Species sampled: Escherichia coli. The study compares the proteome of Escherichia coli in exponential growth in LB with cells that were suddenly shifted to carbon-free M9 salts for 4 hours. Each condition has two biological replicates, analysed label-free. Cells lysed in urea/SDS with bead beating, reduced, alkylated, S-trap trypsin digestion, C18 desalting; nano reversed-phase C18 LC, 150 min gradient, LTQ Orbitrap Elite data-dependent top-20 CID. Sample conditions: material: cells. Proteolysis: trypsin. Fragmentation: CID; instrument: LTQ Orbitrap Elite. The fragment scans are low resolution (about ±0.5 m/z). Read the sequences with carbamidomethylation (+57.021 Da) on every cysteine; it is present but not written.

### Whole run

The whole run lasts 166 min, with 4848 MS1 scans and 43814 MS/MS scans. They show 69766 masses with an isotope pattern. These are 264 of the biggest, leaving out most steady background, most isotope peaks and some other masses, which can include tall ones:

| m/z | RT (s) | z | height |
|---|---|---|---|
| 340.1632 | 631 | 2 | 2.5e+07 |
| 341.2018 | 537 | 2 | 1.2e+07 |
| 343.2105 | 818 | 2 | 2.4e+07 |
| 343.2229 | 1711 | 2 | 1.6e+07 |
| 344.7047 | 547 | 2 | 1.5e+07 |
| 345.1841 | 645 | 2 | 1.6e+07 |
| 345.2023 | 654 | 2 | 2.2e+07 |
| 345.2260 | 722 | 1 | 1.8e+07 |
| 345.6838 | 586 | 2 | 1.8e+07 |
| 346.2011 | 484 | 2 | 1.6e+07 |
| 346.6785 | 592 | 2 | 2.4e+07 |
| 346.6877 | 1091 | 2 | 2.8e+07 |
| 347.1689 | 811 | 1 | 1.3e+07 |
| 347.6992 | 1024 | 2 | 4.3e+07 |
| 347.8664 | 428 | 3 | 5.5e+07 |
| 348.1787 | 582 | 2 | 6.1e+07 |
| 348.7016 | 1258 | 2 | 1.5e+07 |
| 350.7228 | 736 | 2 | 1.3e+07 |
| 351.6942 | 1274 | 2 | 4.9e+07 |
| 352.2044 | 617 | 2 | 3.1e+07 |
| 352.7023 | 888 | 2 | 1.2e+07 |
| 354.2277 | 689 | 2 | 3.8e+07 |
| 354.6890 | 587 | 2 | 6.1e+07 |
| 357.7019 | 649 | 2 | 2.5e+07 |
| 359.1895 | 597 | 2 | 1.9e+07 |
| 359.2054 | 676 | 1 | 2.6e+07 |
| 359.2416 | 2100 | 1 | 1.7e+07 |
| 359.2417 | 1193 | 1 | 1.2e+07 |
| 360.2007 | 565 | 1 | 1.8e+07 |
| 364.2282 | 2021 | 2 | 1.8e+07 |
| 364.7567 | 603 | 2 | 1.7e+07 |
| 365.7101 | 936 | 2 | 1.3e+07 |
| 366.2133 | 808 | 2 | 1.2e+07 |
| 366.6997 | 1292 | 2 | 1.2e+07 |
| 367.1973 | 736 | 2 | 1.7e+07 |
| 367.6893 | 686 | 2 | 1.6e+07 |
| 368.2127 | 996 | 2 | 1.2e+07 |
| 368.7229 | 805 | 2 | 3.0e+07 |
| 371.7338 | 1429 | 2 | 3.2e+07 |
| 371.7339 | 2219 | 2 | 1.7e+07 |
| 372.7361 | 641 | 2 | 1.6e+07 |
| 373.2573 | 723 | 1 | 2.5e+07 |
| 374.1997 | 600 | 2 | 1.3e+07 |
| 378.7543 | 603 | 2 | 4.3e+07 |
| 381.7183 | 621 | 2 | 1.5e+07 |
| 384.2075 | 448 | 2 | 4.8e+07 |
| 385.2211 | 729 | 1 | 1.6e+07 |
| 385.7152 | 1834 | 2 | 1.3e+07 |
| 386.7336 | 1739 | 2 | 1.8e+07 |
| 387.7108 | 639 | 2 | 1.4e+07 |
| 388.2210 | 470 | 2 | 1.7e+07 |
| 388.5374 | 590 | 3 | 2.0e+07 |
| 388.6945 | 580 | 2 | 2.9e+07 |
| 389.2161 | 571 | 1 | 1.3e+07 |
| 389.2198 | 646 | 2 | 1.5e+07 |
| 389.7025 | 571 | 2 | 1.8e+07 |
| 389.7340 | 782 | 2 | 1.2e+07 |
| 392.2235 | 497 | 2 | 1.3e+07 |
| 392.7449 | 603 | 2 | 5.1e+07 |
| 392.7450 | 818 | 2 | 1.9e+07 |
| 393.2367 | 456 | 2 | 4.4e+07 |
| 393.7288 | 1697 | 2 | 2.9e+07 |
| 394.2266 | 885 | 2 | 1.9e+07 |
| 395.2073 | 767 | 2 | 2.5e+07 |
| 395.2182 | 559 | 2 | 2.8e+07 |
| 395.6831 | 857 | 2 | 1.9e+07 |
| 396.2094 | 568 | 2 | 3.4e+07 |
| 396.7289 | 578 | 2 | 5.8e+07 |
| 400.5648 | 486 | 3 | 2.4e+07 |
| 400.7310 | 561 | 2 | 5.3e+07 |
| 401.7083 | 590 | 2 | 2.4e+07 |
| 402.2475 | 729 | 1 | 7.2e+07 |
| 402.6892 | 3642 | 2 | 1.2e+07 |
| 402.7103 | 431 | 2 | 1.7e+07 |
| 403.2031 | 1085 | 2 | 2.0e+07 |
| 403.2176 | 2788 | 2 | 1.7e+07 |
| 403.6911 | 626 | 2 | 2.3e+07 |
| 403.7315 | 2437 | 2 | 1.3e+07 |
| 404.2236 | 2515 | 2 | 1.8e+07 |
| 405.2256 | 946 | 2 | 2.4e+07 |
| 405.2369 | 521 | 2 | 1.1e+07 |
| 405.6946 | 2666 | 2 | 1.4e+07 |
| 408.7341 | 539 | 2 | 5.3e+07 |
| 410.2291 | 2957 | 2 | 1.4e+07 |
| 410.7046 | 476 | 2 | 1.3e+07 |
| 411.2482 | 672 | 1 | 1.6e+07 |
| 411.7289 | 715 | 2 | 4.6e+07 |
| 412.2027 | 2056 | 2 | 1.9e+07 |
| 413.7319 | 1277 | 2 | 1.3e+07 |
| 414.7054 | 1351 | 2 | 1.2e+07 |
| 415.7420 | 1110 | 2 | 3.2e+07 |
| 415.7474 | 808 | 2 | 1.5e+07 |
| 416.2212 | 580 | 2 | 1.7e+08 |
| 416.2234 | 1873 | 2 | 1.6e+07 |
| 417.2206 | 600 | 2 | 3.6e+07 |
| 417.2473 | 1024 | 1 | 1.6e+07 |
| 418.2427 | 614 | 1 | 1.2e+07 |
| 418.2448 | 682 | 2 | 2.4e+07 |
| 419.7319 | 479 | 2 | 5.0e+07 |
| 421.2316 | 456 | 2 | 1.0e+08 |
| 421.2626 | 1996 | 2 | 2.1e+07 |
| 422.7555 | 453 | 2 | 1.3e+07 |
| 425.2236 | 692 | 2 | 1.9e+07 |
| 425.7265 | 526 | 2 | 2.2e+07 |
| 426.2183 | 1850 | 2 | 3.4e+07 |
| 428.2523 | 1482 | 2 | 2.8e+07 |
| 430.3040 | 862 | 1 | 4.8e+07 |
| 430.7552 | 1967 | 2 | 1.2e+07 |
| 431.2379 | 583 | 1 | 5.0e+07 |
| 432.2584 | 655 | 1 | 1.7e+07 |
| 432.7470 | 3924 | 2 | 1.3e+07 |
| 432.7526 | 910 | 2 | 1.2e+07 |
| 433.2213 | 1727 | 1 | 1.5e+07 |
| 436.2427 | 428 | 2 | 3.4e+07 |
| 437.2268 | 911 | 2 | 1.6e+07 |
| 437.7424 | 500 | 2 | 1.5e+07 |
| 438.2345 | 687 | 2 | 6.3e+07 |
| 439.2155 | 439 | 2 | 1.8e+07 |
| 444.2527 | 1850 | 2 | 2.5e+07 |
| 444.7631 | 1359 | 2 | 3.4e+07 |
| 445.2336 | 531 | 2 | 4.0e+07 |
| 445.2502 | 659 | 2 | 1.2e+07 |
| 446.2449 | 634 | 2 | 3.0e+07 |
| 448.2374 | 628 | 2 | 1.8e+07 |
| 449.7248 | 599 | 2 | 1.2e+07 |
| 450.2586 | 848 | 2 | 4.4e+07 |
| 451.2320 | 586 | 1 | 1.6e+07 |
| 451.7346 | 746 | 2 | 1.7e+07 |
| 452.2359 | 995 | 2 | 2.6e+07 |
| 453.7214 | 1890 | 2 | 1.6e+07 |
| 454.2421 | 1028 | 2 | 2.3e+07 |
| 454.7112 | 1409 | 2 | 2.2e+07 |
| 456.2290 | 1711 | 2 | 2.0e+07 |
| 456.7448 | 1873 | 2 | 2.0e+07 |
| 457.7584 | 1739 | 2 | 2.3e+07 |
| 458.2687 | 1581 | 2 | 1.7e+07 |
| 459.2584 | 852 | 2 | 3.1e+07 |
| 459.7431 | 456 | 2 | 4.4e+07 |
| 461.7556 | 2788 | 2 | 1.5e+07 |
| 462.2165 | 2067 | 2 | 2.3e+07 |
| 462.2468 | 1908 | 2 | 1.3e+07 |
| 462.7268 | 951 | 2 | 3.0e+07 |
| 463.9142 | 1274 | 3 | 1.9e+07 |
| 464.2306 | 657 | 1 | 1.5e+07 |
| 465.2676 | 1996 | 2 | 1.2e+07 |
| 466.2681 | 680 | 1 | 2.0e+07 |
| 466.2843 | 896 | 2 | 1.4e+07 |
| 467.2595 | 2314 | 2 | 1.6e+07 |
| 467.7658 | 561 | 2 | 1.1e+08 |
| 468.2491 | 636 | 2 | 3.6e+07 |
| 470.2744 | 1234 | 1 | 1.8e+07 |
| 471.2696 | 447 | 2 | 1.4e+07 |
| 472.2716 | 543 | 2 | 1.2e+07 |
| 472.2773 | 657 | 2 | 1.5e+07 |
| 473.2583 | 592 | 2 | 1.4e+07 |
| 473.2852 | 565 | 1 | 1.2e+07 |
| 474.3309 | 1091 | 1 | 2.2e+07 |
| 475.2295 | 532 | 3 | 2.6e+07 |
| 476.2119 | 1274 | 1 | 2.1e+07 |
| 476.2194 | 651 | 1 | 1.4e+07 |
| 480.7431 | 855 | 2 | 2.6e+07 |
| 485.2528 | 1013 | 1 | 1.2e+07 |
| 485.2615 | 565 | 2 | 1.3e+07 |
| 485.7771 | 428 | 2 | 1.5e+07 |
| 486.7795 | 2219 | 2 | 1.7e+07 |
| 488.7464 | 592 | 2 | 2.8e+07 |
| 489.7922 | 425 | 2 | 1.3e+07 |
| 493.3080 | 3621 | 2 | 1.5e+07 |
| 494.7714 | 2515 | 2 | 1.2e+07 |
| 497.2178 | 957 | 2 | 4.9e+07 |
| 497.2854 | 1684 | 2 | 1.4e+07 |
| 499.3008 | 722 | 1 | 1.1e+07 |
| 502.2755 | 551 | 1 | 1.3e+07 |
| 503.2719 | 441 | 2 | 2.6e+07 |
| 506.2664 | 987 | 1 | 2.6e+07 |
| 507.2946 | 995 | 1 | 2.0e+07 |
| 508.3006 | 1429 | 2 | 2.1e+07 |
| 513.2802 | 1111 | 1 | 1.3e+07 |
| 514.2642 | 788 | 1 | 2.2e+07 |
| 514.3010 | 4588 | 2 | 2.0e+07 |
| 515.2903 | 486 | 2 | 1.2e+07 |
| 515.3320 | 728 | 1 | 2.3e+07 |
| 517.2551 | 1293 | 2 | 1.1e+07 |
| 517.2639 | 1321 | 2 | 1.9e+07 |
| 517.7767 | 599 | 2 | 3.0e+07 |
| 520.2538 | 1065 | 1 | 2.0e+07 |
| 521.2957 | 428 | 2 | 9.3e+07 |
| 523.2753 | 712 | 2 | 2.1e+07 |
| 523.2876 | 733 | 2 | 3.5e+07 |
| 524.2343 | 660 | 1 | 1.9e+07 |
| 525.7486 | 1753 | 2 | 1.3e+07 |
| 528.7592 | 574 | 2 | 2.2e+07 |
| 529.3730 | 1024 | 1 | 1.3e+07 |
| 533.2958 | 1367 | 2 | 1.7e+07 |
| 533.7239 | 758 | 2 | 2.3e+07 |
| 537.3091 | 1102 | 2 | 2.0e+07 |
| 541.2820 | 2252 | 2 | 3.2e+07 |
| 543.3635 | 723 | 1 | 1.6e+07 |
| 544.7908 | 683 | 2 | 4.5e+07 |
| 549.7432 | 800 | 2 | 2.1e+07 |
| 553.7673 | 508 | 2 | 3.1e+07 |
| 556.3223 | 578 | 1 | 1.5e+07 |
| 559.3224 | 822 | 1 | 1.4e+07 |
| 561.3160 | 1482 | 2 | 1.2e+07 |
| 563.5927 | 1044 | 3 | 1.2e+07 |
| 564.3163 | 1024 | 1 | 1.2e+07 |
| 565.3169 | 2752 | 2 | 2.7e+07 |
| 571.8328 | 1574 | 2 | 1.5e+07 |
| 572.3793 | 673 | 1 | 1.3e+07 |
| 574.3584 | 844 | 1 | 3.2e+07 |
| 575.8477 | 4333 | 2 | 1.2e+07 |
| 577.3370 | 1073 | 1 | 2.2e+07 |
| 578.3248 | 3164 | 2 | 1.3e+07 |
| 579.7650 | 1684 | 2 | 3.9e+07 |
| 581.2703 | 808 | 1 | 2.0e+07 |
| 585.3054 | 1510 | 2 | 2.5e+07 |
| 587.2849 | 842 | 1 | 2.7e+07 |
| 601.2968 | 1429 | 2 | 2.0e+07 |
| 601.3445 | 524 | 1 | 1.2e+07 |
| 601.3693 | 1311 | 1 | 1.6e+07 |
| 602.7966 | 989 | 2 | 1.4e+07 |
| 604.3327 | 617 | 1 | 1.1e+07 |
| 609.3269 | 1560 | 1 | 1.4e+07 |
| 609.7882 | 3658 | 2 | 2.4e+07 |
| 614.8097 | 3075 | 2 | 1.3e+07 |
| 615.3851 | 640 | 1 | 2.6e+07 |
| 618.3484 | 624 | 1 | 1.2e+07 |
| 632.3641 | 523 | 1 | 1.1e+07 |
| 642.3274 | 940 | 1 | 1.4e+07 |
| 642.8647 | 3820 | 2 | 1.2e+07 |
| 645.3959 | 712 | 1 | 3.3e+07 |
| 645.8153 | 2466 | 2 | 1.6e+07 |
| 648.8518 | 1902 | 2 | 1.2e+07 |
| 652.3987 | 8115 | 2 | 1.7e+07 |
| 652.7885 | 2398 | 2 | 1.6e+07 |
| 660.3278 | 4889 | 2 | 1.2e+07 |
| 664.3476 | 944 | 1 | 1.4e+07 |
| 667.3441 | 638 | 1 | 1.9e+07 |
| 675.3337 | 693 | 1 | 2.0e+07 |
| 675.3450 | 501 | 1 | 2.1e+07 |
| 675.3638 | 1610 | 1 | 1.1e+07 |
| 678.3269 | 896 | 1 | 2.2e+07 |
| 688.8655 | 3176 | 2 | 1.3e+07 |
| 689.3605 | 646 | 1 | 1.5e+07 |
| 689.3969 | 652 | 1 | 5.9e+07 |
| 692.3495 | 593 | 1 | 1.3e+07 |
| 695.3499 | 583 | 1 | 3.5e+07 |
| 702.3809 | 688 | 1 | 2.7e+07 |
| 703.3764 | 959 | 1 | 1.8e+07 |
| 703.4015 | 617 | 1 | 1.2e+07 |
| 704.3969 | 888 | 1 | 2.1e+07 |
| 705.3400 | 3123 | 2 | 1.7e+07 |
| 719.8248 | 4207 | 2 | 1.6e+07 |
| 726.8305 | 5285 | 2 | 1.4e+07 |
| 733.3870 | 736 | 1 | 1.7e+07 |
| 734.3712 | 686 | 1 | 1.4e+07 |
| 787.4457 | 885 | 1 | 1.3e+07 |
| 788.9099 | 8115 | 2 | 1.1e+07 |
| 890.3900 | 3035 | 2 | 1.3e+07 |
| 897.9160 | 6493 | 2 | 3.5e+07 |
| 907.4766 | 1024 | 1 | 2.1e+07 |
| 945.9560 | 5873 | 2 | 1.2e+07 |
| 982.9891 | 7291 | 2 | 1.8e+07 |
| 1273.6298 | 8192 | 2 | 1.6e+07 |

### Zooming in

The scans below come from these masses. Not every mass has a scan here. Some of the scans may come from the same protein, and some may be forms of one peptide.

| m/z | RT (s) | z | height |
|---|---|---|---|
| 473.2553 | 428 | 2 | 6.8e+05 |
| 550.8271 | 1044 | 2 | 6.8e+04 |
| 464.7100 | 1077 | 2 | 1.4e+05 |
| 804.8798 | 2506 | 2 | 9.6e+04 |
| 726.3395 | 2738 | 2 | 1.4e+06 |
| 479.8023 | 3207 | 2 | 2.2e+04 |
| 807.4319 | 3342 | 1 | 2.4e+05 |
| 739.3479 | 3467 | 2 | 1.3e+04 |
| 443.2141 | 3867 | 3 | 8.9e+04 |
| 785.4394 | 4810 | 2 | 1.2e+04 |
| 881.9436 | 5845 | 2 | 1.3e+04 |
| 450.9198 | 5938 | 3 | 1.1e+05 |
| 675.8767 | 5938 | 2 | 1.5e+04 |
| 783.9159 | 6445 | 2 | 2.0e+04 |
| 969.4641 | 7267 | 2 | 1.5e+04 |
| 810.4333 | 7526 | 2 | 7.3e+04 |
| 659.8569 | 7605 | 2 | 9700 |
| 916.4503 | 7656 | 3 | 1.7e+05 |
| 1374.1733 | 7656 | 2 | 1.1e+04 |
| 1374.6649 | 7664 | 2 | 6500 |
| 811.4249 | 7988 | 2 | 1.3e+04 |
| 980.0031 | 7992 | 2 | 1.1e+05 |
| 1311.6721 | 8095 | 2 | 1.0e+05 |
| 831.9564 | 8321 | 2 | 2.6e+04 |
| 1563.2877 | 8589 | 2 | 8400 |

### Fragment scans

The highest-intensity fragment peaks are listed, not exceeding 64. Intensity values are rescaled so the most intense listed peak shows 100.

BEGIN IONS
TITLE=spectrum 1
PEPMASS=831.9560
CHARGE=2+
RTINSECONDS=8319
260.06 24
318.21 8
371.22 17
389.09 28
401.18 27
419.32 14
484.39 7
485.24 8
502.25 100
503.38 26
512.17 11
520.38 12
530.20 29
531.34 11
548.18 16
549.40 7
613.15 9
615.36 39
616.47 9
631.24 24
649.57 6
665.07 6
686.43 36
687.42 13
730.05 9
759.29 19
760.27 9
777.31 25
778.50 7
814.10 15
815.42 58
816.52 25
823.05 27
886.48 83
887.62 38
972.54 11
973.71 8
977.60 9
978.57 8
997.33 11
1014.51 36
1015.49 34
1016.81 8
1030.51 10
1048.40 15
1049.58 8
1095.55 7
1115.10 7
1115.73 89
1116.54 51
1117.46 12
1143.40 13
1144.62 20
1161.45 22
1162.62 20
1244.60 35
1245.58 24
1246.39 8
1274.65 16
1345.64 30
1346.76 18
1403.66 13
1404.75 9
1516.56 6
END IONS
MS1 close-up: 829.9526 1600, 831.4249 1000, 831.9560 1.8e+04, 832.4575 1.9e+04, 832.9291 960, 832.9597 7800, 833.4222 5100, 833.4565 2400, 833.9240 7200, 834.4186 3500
Proposed sequence: FGLTETQAEAILELK
Probability: 99%
Other contenders: none in contention
Source protein: DNA topoisomerase 4 subunit A (parC, P0AFI3)
Fragment matches: y2 at 260.06; y3 at 389.09; y4 at 502.25; y5 at 615.36; y6 at 686.43; y7 at 815.42; y8 at 886.48; y9 at 1014.51; y10 at 1115.73; y11 at 1244.60; y12 at 1345.64; y13^2 at 730.05; b3 at 318.21; b4 at 419.32; b5 at 548.18; b7 at 777.31; b10 at 1048.40; b11 at 1161.45; b12 at 1274.65; b13 at 1403.66; y3-H2O at 371.22; y4-H2O at 484.39; y4-NH3 at 485.24; b4-H2O at 401.18; b5-H2O at 530.20; b6-H2O at 631.24; b7-H2O at 759.29; b10-H2O at 1030.51; prec-H2O^2 at 823.05; y4 13C at 503.38; b5-H2O 13C at 531.34; y5 13C at 616.47; y6 13C at 687.42; b7 13C at 778.50; y7 13C at 816.52; y8 13C at 887.62; b10 13C at 1049.58; y10 13C at 1116.54; b11 13C at 1162.62; y11 13C at 1245.58; y12 13C at 1346.76; b13 13C at 1404.75

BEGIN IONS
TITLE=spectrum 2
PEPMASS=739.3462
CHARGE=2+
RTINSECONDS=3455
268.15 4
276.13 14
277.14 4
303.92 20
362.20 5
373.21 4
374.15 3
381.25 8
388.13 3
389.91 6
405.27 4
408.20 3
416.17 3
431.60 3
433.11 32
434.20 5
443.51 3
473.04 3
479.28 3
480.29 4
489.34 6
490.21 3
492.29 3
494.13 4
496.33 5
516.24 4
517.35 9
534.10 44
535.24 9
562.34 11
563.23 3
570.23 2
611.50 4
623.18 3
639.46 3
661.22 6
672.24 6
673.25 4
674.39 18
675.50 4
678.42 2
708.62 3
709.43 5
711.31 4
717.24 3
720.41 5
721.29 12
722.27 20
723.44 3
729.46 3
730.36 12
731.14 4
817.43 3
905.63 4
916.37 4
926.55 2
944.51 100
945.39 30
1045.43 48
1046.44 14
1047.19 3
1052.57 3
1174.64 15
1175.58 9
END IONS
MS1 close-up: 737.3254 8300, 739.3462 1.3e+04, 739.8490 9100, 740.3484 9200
Proposed sequence: [Delta:H(2)C(2)]-NYETPDAVEASQK
Probability: 85%
Other contenders: none in contention
Source protein: Nus factor SuhB (suhB, P0ADG6)
Fragment matches: y3 at 362.20; y5 at 562.34; y6 at 661.22; y9 at 944.51; y10 at 1045.43; y11 at 1174.64; b2 at 303.92; b4 at 534.10; b7 at 817.43; b8 at 916.37; b4-H2O at 516.24; b4-NH3 at 517.35; a2 at 276.13; y4 or b3 at 433.11; prec-H2O^2 at 730.36; b4 13C at 535.24; y5 13C at 563.23; y9 13C at 945.39; y10 13C at 1046.44; y11 13C at 1175.58

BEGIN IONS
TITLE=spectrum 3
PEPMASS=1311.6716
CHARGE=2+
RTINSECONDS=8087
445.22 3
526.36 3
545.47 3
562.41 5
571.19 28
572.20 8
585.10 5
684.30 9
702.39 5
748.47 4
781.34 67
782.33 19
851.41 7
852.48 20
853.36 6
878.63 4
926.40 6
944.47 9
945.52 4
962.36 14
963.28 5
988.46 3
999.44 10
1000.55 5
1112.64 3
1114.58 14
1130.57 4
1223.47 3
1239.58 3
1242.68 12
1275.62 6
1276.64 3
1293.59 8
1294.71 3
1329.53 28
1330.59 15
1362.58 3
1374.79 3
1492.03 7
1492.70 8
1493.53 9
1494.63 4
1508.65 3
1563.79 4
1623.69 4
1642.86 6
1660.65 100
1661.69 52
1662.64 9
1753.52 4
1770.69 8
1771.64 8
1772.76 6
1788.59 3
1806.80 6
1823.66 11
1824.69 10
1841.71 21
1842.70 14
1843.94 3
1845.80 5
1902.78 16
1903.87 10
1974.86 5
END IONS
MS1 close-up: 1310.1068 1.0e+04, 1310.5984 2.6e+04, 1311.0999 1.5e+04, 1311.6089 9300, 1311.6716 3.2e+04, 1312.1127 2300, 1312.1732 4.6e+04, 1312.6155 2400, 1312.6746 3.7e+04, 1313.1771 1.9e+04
Proposed sequence: TLFTVSAGGQPAYSQDFAPLPADIR
Probability: 99%
Other contenders: none in contention
Source protein: Succinylornithine transaminase (astC, P77581)
Fragment matches: y5 at 571.19; y6 at 684.30; y7 at 781.34; y8 at 852.48; y9 at 999.44; y10 at 1114.58; y11 at 1242.68; y12 at 1329.53; y13 at 1492.70; y14 at 1563.79; y15 at 1660.65; y17 at 1845.80; y18 at 1902.78; b10 at 962.36; b12 at 1130.57; b13 at 1293.59; b15 at 1508.65; b16 at 1623.69; b17 at 1770.69; b18 at 1841.71; y15-H2O at 1642.86; b4-H2O at 445.22; b7-H2O at 702.39; b10-H2O at 944.47; b13-H2O at 1275.62; b14-H2O at 1362.58; b18-H2O at 1823.66; y5 13C at 572.20; y7 13C at 782.33; y8 13C at 853.36; b10-H2O 13C at 945.52; b10 13C at 963.28; y9 13C at 1000.55; b13 13C at 1294.71; y12 13C at 1330.59; y13 13C at 1493.53; y15 13C at 1661.69; b17 13C at 1771.64; b18 13C at 1842.70; y18 13C at 1903.87

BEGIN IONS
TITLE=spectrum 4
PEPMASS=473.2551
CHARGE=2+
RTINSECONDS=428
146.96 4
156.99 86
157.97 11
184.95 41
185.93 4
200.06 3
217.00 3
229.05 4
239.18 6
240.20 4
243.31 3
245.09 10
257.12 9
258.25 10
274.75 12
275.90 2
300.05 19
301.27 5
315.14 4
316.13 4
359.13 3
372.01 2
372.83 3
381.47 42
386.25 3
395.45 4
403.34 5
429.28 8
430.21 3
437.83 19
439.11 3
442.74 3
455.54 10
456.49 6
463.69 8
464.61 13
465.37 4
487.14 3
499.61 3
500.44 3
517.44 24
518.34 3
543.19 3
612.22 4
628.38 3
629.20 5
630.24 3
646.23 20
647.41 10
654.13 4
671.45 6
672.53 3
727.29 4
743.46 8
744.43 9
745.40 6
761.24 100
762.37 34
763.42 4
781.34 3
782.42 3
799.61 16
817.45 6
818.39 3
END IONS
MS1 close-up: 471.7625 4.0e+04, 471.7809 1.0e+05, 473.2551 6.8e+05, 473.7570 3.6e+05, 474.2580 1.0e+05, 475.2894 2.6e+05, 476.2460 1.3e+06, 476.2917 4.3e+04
Proposed sequence: AIDENKQK
Probability: 99%
Other contenders: none in contention
Source protein: Protein RecA (recA, P0A7G8)
Fragment matches: y1 at 146.96; y3 at 403.34; y4 at 517.44; y5 at 646.23; y6 at 761.24; y6^2 at 381.47; y7^2 at 437.83; b2 at 184.95; b3 at 300.05; b5 at 543.19; y2-H2O at 257.12; y5-NH3 at 629.20; b6-NH3 at 654.13; b7-H2O at 781.34; a2 at 156.99; y4 13C at 518.34; y5 13C at 647.41; y6 13C at 762.37

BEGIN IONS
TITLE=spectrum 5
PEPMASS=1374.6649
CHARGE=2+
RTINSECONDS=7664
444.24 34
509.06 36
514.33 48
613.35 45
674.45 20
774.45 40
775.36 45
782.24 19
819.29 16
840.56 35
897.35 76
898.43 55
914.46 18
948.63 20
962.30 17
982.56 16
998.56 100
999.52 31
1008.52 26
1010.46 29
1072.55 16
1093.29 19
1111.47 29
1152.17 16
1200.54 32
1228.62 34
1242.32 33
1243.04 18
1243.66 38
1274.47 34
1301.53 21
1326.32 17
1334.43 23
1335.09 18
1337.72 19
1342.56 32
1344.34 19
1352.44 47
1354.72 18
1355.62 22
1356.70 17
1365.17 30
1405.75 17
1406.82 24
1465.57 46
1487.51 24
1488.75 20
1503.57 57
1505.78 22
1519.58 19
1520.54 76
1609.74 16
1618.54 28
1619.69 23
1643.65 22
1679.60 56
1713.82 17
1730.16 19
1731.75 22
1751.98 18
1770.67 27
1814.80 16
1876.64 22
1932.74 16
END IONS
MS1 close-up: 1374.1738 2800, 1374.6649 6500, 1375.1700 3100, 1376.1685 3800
Proposed sequence: EAGGIVSDFTGGHNYMLTGN[Deamidated]IVAGNPR
Probability: 55%
Other contenders: EAGGIVSDFTGGHNYMLTGNIVAGNPR isolated at M+1 (confidence 10%); EAGGIVSDFTGGHNYMLTGNIVAGN[Deamidated]PR (confidence 5%)
Source protein: Nus factor SuhB (suhB, P0ADG6), if the peptide is right
Fragment matches, taking the likeliest candidate: y5 at 514.33; y6 at 613.35; y12 at 1243.66; y13 at 1406.82; y19^2 at 1010.46; y21^2 at 1111.47; y25^2 at 1274.47; b13 at 1228.62; b14 at 1342.56; b15 at 1505.78; y10-NH3 at 982.56; y22-H2O^2 at 1152.17; b17-H2O at 1731.75; prec-H2O^2 at 1365.17

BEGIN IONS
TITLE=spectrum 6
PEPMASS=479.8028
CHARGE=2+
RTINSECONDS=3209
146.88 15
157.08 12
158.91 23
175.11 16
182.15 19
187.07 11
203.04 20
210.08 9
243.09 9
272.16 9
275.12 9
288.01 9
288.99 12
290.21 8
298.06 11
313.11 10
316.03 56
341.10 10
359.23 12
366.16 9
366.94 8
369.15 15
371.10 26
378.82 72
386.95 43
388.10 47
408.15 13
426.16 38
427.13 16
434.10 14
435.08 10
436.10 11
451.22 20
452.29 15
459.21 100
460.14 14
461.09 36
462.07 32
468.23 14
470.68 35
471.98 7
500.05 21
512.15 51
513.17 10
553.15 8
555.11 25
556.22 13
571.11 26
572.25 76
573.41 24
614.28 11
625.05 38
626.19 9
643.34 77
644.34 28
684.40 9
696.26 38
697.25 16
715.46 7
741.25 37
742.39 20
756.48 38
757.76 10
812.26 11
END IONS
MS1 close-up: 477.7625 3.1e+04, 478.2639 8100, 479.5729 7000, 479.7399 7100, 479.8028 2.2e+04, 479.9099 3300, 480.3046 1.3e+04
Proposed sequence: SDLALALKK
Probability: 99%
Other contenders: none in contention
Source protein: Galactose-1-phosphate uridylyltransferase (galT, P09148)
Fragment matches: y1 at 146.88; y2 at 275.12; y3 at 388.10; y4 at 459.21; y5 at 572.25; y6 at 643.34; y7 at 756.48; y7^2 at 378.82; b2 at 203.04; b3 at 316.03; b4 at 386.95; b5 at 500.05; b6 at 571.11; b7 at 684.40; b8 at 812.26; y3-NH3 at 371.10; b3-H2O at 298.06; b4-H2O at 369.15; b6-H2O at 553.15; a3 at 288.01; a5 at 471.98; prec-H2O^2 at 470.68; y4 13C at 460.14; y5 13C at 573.41; y6 13C at 644.34

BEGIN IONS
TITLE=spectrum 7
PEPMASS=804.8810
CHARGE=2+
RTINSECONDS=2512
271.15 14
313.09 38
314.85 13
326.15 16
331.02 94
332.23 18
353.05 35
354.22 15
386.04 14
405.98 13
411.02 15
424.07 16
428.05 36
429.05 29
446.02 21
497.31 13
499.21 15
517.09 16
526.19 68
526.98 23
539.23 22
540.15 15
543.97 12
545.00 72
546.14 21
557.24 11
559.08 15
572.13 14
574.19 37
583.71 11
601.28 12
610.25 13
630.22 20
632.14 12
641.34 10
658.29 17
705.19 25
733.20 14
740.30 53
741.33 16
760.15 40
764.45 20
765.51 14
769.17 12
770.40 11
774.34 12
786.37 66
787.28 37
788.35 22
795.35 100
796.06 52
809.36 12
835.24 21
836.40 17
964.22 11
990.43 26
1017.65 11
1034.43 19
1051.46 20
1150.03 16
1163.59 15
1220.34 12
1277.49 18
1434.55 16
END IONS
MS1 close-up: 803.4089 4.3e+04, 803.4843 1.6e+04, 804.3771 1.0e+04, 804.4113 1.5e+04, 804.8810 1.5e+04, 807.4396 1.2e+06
Proposed sequence: ELQADAQAYGDDRR isolated at M+1
Probability: 90%
Other contenders: none in contention
Source protein: DNA topoisomerase 4 subunit A (parC, P0AFI3)
Fragment matches: y2 at 331.02; y3 at 446.02; y9 at 1051.46; y9^2 at 526.19; y10^2 at 583.71; y13^2 at 740.30; b5 at 557.24; b9 at 990.43; b12 at 1277.49; y2-H2O at 313.09; y7-NH3 at 835.24; y9-NH3 at 1034.43; y11-NH3 at 1220.34; b3-H2O at 353.05; b4-H2O at 424.07; b5-H2O at 539.23; b6-H2O at 610.25; b8-H2O at 809.36; prec-H2O^2 at 795.35

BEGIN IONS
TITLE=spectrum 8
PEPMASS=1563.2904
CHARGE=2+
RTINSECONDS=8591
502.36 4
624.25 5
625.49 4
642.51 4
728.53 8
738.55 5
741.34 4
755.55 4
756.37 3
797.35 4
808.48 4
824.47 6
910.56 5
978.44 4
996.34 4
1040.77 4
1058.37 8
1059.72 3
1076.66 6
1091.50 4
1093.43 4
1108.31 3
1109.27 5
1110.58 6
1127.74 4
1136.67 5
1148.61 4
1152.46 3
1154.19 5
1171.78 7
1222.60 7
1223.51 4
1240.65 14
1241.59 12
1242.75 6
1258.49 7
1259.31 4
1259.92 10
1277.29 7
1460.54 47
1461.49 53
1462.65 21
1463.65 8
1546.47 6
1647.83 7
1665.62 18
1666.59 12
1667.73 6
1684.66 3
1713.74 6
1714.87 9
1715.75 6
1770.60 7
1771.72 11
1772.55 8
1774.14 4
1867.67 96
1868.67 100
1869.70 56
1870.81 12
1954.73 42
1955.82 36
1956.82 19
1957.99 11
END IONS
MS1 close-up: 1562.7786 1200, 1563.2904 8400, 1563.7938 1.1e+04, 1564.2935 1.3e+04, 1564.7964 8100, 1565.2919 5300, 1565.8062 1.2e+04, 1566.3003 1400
Proposed sequence: LATMSNPVLMLSPGPGVPSEAGCMPELLTR
Probability: 90%
Other contenders: none in contention
Source protein: Bifunctional protein TrpGD (trpGD, P00904)
Fragment matches: y4 at 502.36; y6 at 728.53; y13 at 1460.54; y16 at 1713.74; y17 at 1770.60; y18 at 1867.67; y19 at 1954.73; b10 at 1058.37; b17 at 1665.62; b8-NH3 at 797.35; b12-H2O at 1240.65; b17-H2O at 1647.83; y13 13C at 1461.49; b17 13C at 1666.59; y18 13C at 1868.67; y19 13C at 1955.82

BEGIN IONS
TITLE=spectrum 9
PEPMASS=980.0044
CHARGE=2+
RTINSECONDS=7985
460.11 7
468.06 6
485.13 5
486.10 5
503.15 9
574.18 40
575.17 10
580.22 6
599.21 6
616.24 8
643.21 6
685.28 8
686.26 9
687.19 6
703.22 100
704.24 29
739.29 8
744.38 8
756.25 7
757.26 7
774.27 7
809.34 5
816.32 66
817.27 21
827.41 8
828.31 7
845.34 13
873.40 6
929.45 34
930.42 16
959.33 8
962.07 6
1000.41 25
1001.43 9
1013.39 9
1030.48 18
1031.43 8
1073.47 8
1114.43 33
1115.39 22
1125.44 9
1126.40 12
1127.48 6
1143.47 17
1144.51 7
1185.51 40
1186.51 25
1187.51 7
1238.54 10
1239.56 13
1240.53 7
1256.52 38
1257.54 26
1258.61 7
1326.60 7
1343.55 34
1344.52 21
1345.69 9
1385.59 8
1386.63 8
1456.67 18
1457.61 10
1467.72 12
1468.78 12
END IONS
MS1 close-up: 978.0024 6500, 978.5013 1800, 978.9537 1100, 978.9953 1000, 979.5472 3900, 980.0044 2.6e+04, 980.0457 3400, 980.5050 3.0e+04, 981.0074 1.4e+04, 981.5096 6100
Proposed sequence: STSNILSAANALIENNNGR
Probability: 99%
Other contenders: none in contention
Source protein: DNA helicase II (uvrD, P03018)
Fragment matches: y4 at 460.11; y5 at 574.18; y7 at 816.32; y8 at 929.45; y9 at 1000.41; y10 at 1114.43; y11 at 1185.51; y12 at 1256.52; y13 at 1343.55; y14 at 1456.67; b5 at 503.15; b6 at 616.24; b8 at 774.27; b9 at 845.34; b10 at 959.33; b11 at 1030.48; b12 at 1143.47; b14 at 1385.59; y13-NH3 at 1326.60; b5-H2O at 485.13; b6-NH3 at 599.21; b7-H2O at 685.28; b7-NH3 at 686.26; b8-H2O at 756.25; b8-NH3 at 757.26; b9-H2O at 827.41; b11-NH3 at 1013.39; b12-H2O at 1125.44; b12-NH3 at 1126.40; y6 or b7 at 703.22; b13-H2O or y12-H2O at 1238.54; b13-NH3 or y12-NH3 at 1239.56; y5 13C at 575.17; y7 13C at 817.27; y8 13C at 930.42; y9 13C at 1001.43; b11 13C at 1031.43; y10 13C at 1115.39; b12-NH3 13C at 1127.48; b12 13C at 1144.51; y11 13C at 1186.51; y12 13C at 1257.54; y13 13C at 1344.52; b14 13C at 1386.63; y14 13C at 1457.61

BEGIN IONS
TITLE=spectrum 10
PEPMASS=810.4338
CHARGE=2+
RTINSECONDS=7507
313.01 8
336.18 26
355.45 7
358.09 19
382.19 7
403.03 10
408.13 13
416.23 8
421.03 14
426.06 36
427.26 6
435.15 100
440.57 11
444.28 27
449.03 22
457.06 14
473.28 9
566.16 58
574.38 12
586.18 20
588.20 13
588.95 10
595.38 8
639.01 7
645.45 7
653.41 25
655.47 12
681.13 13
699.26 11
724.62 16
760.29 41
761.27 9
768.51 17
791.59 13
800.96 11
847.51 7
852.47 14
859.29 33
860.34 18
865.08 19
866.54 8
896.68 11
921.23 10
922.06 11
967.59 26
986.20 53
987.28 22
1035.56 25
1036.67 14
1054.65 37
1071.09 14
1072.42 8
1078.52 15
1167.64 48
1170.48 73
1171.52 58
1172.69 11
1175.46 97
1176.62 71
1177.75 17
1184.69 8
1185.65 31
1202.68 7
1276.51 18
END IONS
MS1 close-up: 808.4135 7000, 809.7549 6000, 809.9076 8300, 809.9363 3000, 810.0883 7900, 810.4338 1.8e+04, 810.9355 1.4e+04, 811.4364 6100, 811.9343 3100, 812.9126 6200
Proposed sequence: VLEEALLQASMPYR
Probability: 99%
Other contenders: none in contention
Source protein: DNA helicase II (uvrD, P03018)
Fragment matches: y3 at 435.15; y4 at 566.16; y5 at 653.41; y6 at 724.62; y7 at 852.47; y9 at 1078.52; b6 at 655.47; b7 at 768.51; b8 at 896.68; b9 at 967.59; b10 at 1054.65; b11 at 1185.65; b11-H2O at 1167.64

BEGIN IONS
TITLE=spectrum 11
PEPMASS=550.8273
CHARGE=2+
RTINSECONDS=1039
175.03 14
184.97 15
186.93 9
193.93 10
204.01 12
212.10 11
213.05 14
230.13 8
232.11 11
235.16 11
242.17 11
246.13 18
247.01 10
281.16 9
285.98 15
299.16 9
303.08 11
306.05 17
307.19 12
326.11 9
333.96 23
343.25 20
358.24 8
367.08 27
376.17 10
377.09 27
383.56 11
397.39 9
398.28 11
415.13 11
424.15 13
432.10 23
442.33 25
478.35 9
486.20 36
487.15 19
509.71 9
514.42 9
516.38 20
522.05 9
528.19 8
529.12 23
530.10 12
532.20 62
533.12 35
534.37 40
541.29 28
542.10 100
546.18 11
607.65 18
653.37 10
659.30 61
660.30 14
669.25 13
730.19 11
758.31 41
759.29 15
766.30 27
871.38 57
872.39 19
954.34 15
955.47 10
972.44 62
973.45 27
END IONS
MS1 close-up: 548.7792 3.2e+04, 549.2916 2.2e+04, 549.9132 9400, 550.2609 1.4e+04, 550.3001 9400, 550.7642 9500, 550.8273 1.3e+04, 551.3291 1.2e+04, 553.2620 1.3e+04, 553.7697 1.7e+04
Proposed sequence: KTLVLNNNGK
Probability: 99%
Other contenders: none in contention
Source protein: Inner membrane protein YejM (yejM, P0AD29)
Fragment matches: y2 at 204.01; y4 at 432.10; y5 at 546.18; y6 at 659.30; y7 at 758.31; y8 at 871.38; y9 at 972.44; b2 at 230.13; b3 at 343.25; b4 at 442.33; b6 at 669.25; y4-NH3 at 415.13; y5-H2O at 528.19; y5-NH3 at 529.12; b2-H2O at 212.10; b2-NH3 at 213.05; b3-NH3 at 326.11; b4-H2O at 424.15; prec-H2O^2 at 542.10; y6 13C at 660.30; y7 13C at 759.29; y8 13C at 872.39; y9 13C at 973.45

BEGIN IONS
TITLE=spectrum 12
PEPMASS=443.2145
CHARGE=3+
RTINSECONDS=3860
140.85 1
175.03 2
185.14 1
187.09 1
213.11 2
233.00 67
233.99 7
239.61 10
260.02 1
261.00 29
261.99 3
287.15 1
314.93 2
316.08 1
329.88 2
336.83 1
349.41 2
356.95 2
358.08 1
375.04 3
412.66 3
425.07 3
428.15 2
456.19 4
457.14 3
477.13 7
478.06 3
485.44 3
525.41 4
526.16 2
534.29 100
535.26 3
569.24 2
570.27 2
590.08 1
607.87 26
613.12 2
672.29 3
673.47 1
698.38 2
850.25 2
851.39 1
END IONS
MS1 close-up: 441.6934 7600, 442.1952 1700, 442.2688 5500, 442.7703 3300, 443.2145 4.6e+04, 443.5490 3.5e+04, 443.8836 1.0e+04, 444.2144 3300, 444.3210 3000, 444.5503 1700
Proposed sequence: LFNECADFRR
Probability: 99%
Other contenders: none in contention
Source protein: Nus factor SuhB (suhB, P0ADG6)
Fragment matches: y3^2 at 239.61; y6^2 at 412.66; y7^2 at 477.13; y8^2 at 534.29; y9^2 at 607.87; b2 at 261.00; b3 at 375.04; b7 at 850.25; a2 at 233.00; b7 13C at 851.39

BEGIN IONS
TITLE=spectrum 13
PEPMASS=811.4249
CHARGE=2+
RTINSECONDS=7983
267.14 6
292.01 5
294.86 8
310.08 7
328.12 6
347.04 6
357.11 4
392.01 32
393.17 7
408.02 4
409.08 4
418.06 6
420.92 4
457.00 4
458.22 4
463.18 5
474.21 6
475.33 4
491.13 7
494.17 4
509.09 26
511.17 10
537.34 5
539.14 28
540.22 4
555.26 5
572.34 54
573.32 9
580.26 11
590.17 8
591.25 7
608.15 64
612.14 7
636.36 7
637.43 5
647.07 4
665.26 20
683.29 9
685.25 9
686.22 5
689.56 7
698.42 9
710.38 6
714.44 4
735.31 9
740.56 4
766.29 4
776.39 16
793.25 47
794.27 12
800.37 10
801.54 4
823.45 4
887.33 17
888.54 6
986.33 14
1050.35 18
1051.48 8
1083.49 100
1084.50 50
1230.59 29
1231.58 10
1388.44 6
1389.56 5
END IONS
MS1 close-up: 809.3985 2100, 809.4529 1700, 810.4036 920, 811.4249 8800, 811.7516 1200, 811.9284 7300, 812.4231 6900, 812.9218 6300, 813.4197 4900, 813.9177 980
Proposed sequence: MLM[Oxidation]FPVSDLPQLSK
Probability: 70%
Other contenders: M[Oxidation]LMFPVSDLPQLSK (confidence 30%)
Source protein: DNA topoisomerase 4 subunit A (parC, P0AFI3)
Fragment matches, taking the likeliest candidate: y3 at 347.04; y5 at 572.34; y6 at 685.25; y7 at 800.37; y8 at 887.33; y9 at 986.33; y10 at 1083.49; y11 at 1230.59; b3 at 392.01; b4 at 539.14; b6 at 735.31; b9 at 1050.35; b12 at 1388.44; y4-NH3 at 458.22; y5-NH3 at 555.26; a4 at 511.17; a5 at 608.15; b3 13C at 393.17; b4 13C at 540.22; y5 13C at 573.32; y6 13C at 686.22; y7 13C at 801.54; b9 13C at 1051.48; y10 13C at 1084.50; y11 13C at 1231.58; b12 13C at 1389.56

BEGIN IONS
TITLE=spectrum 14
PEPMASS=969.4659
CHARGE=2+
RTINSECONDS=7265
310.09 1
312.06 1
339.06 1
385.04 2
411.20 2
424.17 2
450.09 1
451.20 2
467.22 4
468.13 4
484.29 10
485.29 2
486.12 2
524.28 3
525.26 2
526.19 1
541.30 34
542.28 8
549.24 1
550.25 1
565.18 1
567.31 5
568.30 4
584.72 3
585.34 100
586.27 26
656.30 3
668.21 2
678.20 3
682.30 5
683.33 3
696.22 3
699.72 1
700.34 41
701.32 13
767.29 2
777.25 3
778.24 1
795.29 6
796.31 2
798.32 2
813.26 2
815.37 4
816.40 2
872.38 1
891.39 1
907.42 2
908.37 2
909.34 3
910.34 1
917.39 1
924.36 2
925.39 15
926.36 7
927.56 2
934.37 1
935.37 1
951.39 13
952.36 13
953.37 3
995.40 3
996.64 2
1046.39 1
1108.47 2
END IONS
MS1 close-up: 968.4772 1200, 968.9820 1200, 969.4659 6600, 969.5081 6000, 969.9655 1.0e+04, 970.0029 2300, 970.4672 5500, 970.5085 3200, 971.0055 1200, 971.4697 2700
Proposed sequence: TWQDNGGALAECAILYR
Probability: 90%
Other contenders: none in contention
Source protein: DNA helicase II (uvrD, P03018)
Fragment matches: y6 at 795.29; y8 at 995.40; y7-NH3 at 907.42; b8-NH3 at 813.26; b9-H2O at 925.39; y6 13C at 796.31

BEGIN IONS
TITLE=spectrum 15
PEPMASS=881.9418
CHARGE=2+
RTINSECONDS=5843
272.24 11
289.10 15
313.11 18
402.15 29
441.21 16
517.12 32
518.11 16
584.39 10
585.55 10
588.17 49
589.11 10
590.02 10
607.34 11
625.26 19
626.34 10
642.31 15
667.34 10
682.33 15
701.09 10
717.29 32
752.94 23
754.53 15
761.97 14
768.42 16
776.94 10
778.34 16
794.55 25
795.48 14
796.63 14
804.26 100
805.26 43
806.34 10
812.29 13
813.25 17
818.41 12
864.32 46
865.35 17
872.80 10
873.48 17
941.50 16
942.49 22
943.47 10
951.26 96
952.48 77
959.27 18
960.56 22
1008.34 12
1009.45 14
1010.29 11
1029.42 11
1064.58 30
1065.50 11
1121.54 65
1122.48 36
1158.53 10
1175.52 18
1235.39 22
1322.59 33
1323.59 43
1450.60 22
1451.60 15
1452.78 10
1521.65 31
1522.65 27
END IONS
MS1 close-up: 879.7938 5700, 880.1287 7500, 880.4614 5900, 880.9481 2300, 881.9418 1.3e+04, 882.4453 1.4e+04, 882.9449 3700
Proposed sequence: LQAQSNGLFSEADLNR
Probability: 99%
Other contenders: none in contention
Source protein: Putative DNA repair helicase RadD (radD, P33919)
Fragment matches: y2 at 289.10; y3 at 402.15; y4 at 517.12; y5 at 588.17; y6 at 717.29; y7 at 804.26; y8 at 951.26; y9 at 1064.58; y10 at 1121.54; y11 at 1235.39; y12 at 1322.59; y13 at 1450.60; y14 at 1521.65; b3 at 313.11; b4 at 441.21; b6 at 642.31; b8 at 812.29; b9 at 959.27; b11 at 1175.52; b6-NH3 at 625.26; b7-NH3 at 682.33; b9-H2O at 941.50; b10-NH3 at 1029.42; b11-NH3 at 1158.53; prec-H2O^2 at 872.80; y5 13C at 589.11; b6-NH3 13C at 626.34; y7 13C at 805.26; y9 13C at 1065.50; y10 13C at 1122.48; y13 13C at 1451.60; y14 13C at 1522.65

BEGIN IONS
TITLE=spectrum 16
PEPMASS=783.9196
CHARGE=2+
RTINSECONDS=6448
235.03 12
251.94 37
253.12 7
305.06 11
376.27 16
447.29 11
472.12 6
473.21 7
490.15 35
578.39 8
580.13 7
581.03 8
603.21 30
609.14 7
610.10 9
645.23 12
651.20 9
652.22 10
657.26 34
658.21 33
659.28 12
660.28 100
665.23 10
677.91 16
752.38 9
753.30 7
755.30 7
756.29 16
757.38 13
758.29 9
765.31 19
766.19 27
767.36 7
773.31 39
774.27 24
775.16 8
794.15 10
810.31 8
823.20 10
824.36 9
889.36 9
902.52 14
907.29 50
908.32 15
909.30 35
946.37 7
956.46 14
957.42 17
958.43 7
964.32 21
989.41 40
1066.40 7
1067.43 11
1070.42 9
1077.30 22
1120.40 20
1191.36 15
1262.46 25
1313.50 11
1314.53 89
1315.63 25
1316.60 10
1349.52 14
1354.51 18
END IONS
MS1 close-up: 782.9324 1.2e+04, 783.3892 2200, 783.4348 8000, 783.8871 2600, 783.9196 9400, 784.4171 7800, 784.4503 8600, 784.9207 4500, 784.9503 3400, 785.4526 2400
Proposed sequence: IVYAMSELGLNASAK
Probability: 99%
Other contenders: none in contention
Source protein: DNA topoisomerase 4 subunit A (parC, P0AFI3)
Fragment matches: y3 at 305.06; y5 at 490.15; y6 at 603.21; y7 at 660.28; y8 at 773.31; y10 at 989.41; y11 at 1120.40; y13 at 1354.51; y13^2 at 677.91; b6 at 665.23; b7 at 794.15; b8 at 907.29; b9 at 964.32; b10 at 1077.30; b12 at 1262.46; b13 at 1349.52; y5-H2O at 472.12; y5-NH3 at 473.21; y8-H2O at 755.30; y8-NH3 at 756.29; b8-H2O at 889.36; b9-H2O at 946.37; a7 at 766.19; y4 or b3 at 376.27; y12 or b11 at 1191.36; y8 13C at 774.27; b8 13C at 908.32

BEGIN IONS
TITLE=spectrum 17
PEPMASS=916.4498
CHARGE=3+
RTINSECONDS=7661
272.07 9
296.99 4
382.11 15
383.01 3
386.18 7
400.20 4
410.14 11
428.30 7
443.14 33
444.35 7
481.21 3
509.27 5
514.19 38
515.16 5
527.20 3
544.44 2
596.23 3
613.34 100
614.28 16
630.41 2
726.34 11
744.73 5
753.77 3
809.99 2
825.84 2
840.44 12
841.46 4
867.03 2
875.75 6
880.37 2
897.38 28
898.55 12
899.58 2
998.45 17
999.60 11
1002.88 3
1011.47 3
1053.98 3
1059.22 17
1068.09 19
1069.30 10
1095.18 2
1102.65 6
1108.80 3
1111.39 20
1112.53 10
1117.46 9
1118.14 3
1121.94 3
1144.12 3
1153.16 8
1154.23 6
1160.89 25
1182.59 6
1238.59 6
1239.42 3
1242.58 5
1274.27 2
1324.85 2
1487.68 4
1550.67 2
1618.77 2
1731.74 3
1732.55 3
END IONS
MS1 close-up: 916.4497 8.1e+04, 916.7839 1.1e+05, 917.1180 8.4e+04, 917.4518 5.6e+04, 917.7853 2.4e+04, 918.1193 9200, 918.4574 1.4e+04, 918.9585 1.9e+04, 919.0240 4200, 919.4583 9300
Proposed sequence: EAGGIVSDFTGGHNYMLTGNIVAGNPR
Probability: 99%
Other contenders: none in contention
Source protein: Nus factor SuhB (suhB, P0ADG6)
Fragment matches: y2 at 272.07; y3 at 386.18; y4 at 443.14; y5 at 514.19; y6 at 613.34; y7 at 726.34; y8 at 840.44; y9 at 897.38; y10 at 998.45; y12 at 1242.58; y22^2 at 1160.89; y25^2 at 1274.27; b6 at 527.20; b15^2 at 753.77; b20^2 at 1011.47; b21^2 at 1068.09; b22^2 at 1117.46; b23^2 at 1153.16; b25^2 at 1238.59; y9-NH3 at 880.37; b4-H2O at 296.99; b5-H2O at 410.14; b6-H2O at 509.27; b17-H2O at 1731.74; b23-H2O^2 at 1144.12; y21^2 or y11 at 1111.39; y5 13C at 515.16; y8 13C at 841.46; y9 13C at 898.55; y10 13C at 999.60; b17-H2O 13C at 1732.55

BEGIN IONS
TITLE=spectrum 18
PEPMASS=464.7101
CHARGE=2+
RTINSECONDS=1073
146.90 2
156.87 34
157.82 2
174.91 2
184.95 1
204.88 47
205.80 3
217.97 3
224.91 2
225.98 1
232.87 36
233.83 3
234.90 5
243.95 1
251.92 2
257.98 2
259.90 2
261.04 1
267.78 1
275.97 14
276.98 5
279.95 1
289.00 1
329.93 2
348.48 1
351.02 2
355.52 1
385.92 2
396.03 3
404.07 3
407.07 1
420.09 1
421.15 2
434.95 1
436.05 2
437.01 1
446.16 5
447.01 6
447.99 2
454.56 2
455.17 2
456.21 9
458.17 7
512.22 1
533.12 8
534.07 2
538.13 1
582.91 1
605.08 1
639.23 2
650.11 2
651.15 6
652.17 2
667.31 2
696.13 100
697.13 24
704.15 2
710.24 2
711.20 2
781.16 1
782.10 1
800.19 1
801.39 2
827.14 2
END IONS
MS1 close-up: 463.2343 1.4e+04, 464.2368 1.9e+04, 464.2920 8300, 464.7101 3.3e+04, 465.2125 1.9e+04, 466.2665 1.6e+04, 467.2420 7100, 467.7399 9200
Proposed sequence: TMYEQEK
Probability: 95%
Other contenders: none in contention
Source protein: DNA helicase II (uvrD, P03018)
Fragment matches: y2 at 275.97; y3 at 404.07; y4 at 533.12; y5 at 696.13; b2 at 232.87; b3 at 396.03; a2 at 204.88; y4 13C at 534.07; y5 13C at 697.13

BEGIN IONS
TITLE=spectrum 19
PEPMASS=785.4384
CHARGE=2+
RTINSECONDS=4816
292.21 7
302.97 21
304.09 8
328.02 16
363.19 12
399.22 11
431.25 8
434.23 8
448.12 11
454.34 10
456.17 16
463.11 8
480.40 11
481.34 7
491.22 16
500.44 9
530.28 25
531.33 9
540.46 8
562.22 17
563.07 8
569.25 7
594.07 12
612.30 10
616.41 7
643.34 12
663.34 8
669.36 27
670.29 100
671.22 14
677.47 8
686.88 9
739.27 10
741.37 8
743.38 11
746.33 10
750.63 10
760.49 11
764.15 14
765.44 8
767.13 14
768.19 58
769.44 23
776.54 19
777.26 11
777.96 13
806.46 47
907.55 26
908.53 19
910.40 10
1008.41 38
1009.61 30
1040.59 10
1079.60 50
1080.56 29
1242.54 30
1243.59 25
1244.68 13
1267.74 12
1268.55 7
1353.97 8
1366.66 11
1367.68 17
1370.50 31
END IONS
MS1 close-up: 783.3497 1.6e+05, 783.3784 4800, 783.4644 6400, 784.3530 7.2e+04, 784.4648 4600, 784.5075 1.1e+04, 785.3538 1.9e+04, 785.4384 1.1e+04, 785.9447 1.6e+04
Proposed sequence: AKQYATTYINIVGK
Probability: 99%
Other contenders: none in contention
Source protein: Nus factor SuhB (suhB, P0ADG6)
Fragment matches: y3 at 302.97; y5 at 530.28; y6 at 643.34; y7 at 806.46; y8 at 907.55; y8^2 at 454.34; y9 at 1008.41; y10 at 1079.60; y10^2 at 540.46; y11 at 1242.54; y12 at 1370.50; b3 at 328.02; b4 at 491.22; b5 at 562.22; b6 at 663.34; b7 at 764.15; b9 at 1040.59; b11 at 1267.74; b12 at 1366.66; y4-NH3 at 399.22; b7-H2O at 746.33; b8-NH3 at 910.40; a4 at 463.11; prec-H2O^2 at 776.54; y5 13C at 531.33; b5 13C at 563.07; y8 13C at 908.53; y10 13C at 1080.56; y11 13C at 1243.59; b11 13C at 1268.55

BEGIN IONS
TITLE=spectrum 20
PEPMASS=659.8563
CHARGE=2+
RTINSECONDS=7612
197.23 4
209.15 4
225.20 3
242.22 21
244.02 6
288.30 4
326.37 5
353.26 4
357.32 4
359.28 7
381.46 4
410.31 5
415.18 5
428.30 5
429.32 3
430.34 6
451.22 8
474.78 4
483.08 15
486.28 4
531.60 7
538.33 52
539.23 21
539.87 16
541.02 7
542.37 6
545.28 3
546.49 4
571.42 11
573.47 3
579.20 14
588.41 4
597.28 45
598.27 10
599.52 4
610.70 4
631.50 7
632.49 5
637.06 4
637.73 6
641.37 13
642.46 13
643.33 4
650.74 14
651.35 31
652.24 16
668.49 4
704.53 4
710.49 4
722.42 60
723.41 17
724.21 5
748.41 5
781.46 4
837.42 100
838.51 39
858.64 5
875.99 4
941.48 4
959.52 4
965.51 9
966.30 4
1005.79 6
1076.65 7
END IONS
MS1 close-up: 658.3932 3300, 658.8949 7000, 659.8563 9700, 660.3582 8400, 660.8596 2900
Proposed sequence: [Gln->pyro-Glu]-QEIKDALSYLR
Probability: 99%
Other contenders: none in contention
Source protein: DNA helicase II (uvrD, P03018)
Fragment matches: y2 at 288.30; y3 at 451.22; y4 at 538.33; y5 at 651.35; y6 at 722.42; y7 at 837.42; y8 at 965.51; y8^2 at 483.08; y9^2 at 539.87; b5 at 597.28; b7 at 781.46; b5-H2O at 579.20; prec-H2O^2 at 650.74; y4 13C at 539.23; b5 13C at 598.27; y5 13C at 652.24; y6 13C at 723.41; y7 13C at 838.51

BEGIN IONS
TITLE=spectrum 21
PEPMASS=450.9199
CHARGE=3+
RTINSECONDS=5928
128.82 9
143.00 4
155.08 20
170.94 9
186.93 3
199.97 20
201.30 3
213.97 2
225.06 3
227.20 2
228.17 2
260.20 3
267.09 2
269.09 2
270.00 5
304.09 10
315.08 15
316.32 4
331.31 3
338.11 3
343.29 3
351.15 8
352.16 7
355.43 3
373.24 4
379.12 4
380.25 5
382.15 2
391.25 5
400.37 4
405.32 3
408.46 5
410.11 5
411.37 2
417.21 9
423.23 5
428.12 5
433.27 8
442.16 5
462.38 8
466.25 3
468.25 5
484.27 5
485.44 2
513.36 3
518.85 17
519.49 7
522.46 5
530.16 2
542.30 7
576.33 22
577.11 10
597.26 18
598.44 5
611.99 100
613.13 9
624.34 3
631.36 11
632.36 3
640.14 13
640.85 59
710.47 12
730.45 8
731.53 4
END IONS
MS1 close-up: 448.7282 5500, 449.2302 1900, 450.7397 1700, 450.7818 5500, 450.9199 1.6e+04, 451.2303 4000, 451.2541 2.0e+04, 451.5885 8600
Proposed sequence: AGADINVLEHALK
Probability: 99%
Other contenders: none in contention
Source protein: tRNA-dihydrouridine(20/20a) synthase (dusA, Q8X5V6)
Fragment matches: y2 at 260.20; y3 at 331.31; y4 at 468.25; y5 at 597.26; y6 at 710.47; y9^2 at 518.85; y10^2 at 576.33; y11^2 at 611.99; y12^2 at 640.85; b2 at 128.82; b3 at 199.97; b4 at 315.08; b5 at 428.12; b6 at 542.30; y12-H2O^2 at 631.36; y5 13C at 598.44

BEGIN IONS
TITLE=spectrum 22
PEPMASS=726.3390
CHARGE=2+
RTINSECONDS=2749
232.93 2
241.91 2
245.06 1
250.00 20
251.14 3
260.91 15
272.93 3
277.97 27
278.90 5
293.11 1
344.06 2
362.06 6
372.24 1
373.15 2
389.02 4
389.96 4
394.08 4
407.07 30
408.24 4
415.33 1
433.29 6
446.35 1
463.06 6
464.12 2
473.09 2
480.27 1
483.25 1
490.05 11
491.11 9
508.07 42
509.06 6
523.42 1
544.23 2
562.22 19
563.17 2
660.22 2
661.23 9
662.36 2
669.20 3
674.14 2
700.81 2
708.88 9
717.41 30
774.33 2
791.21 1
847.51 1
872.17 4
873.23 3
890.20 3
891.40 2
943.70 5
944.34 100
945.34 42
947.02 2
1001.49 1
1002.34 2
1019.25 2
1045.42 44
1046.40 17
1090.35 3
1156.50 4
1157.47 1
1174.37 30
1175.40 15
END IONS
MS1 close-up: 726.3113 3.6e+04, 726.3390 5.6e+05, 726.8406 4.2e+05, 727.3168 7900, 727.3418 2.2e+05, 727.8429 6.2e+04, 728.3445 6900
Relative to scan 2, the neutral mass is about 26.01 Da lighter. Shared peaks include scan 2's y3, y5, y6, y9, y10 and y11. Moved by the same mass: that scan's b2 to 277.97, b4 to 508.07, b7 to 791.21, b8 to 890.20.
Proposed sequence: NYETPDAVEASQK
Probability: 99%
Other contenders: none in contention
Source protein: Nus factor SuhB (suhB, P0ADG6)
Fragment matches: y3 at 362.06; y4 at 433.29; y5 at 562.22; y6 at 661.23; y9 at 944.34; y10 at 1045.42; y11 at 1174.37; y12^2 at 669.20; b2 at 277.97; b3 at 407.07; b4 at 508.07; b7 at 791.21; b8 at 890.20; b10 at 1090.35; y3-H2O at 344.06; y5-H2O at 544.23; y11-H2O at 1156.50; b2-NH3 at 260.91; b3-H2O at 389.02; b3-NH3 at 389.96; b4-H2O at 490.05; b8-H2O at 872.17; b9-NH3 at 1002.34; a2 at 250.00; prec-H2O^2 at 717.41; b3 13C at 408.24; b4 13C at 509.06; y5 13C at 563.17; y6 13C at 662.36; y9 13C at 945.34; y10 13C at 1046.40; y11 13C at 1175.40

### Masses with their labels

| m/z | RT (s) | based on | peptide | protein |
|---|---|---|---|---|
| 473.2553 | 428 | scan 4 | AIDENKQK | recA |
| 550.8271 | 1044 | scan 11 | KTLVLNNNGK | yejM |
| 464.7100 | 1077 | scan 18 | TMYEQEK | uvrD |
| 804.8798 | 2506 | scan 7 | ELQADAQAYGDDRR isolated at M+1 | parC |
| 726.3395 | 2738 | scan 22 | NYETPDAVEASQK | suhB |
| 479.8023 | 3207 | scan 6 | SDLALALKK | galT |
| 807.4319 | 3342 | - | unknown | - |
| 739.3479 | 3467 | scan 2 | [Delta:H(2)C(2)]-NYETPDAVEASQK | suhB |
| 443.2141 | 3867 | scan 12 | LFNECADFRR | suhB |
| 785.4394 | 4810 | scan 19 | AKQYATTYINIVGK | suhB |
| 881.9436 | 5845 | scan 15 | LQAQSNGLFSEADLNR | radD |
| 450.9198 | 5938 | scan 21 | AGADINVLEHALK | dusA |
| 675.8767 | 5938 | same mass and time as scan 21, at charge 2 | AGADINVLEHALK | dusA |
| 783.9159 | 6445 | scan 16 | IVYAMSELGLNASAK | parC |
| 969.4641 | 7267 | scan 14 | TWQDNGGALAECAILYR | uvrD |
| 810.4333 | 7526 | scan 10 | VLEEALLQASMPYR | uvrD |
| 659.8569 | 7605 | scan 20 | [Gln->pyro-Glu]-QEIKDALSYLR | uvrD |
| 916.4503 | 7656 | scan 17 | EAGGIVSDFTGGHNYMLTGNIVAGNPR | suhB |
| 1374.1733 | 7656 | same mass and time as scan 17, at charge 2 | EAGGIVSDFTGGHNYMLTGNIVAGNPR | suhB |
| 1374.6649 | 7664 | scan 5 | EAGGIVSDFTGGHNYMLTGN[Deamidated]IVAGNPR (uncertain) | suhB, if the peptide is right |
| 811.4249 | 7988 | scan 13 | MLM[Oxidation]FPVSDLPQLSK (site uncertain) | parC |
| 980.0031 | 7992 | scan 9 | STSNILSAANALIENNNGR | uvrD |
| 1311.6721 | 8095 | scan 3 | TLFTVSAGGQPAYSQDFAPLPADIR | astC |
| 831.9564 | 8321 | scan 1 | FGLTETQAEAILELK | parC |
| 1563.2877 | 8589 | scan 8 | LATMSNPVLMLSPGPGVPSEAGCMPELLTR | trpGD |

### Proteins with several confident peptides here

- Scans 1, 7, 13 and 16: 4 peptides of DNA topoisomerase 4 subunit A (parC, P0AFI3). These scans cover residues 45-59, 407-421, 464-477 and 652-665 of its 752 residues.
- Scans 2, 12, 17, 19 and 22: 4 peptides of Nus factor SuhB (suhB, P0ADG6). These scans cover residues 22-34, 161-184 and 222-248 of its 267 residues. Scan 5 may belong here too.
- Scans 9, 10, 14, 18 and 20: 5 peptides of DNA helicase II (uvrD, P03018). These scans cover residues 285-303, 339-355, 362-375, 386-396 and 492-498 of its 720 residues.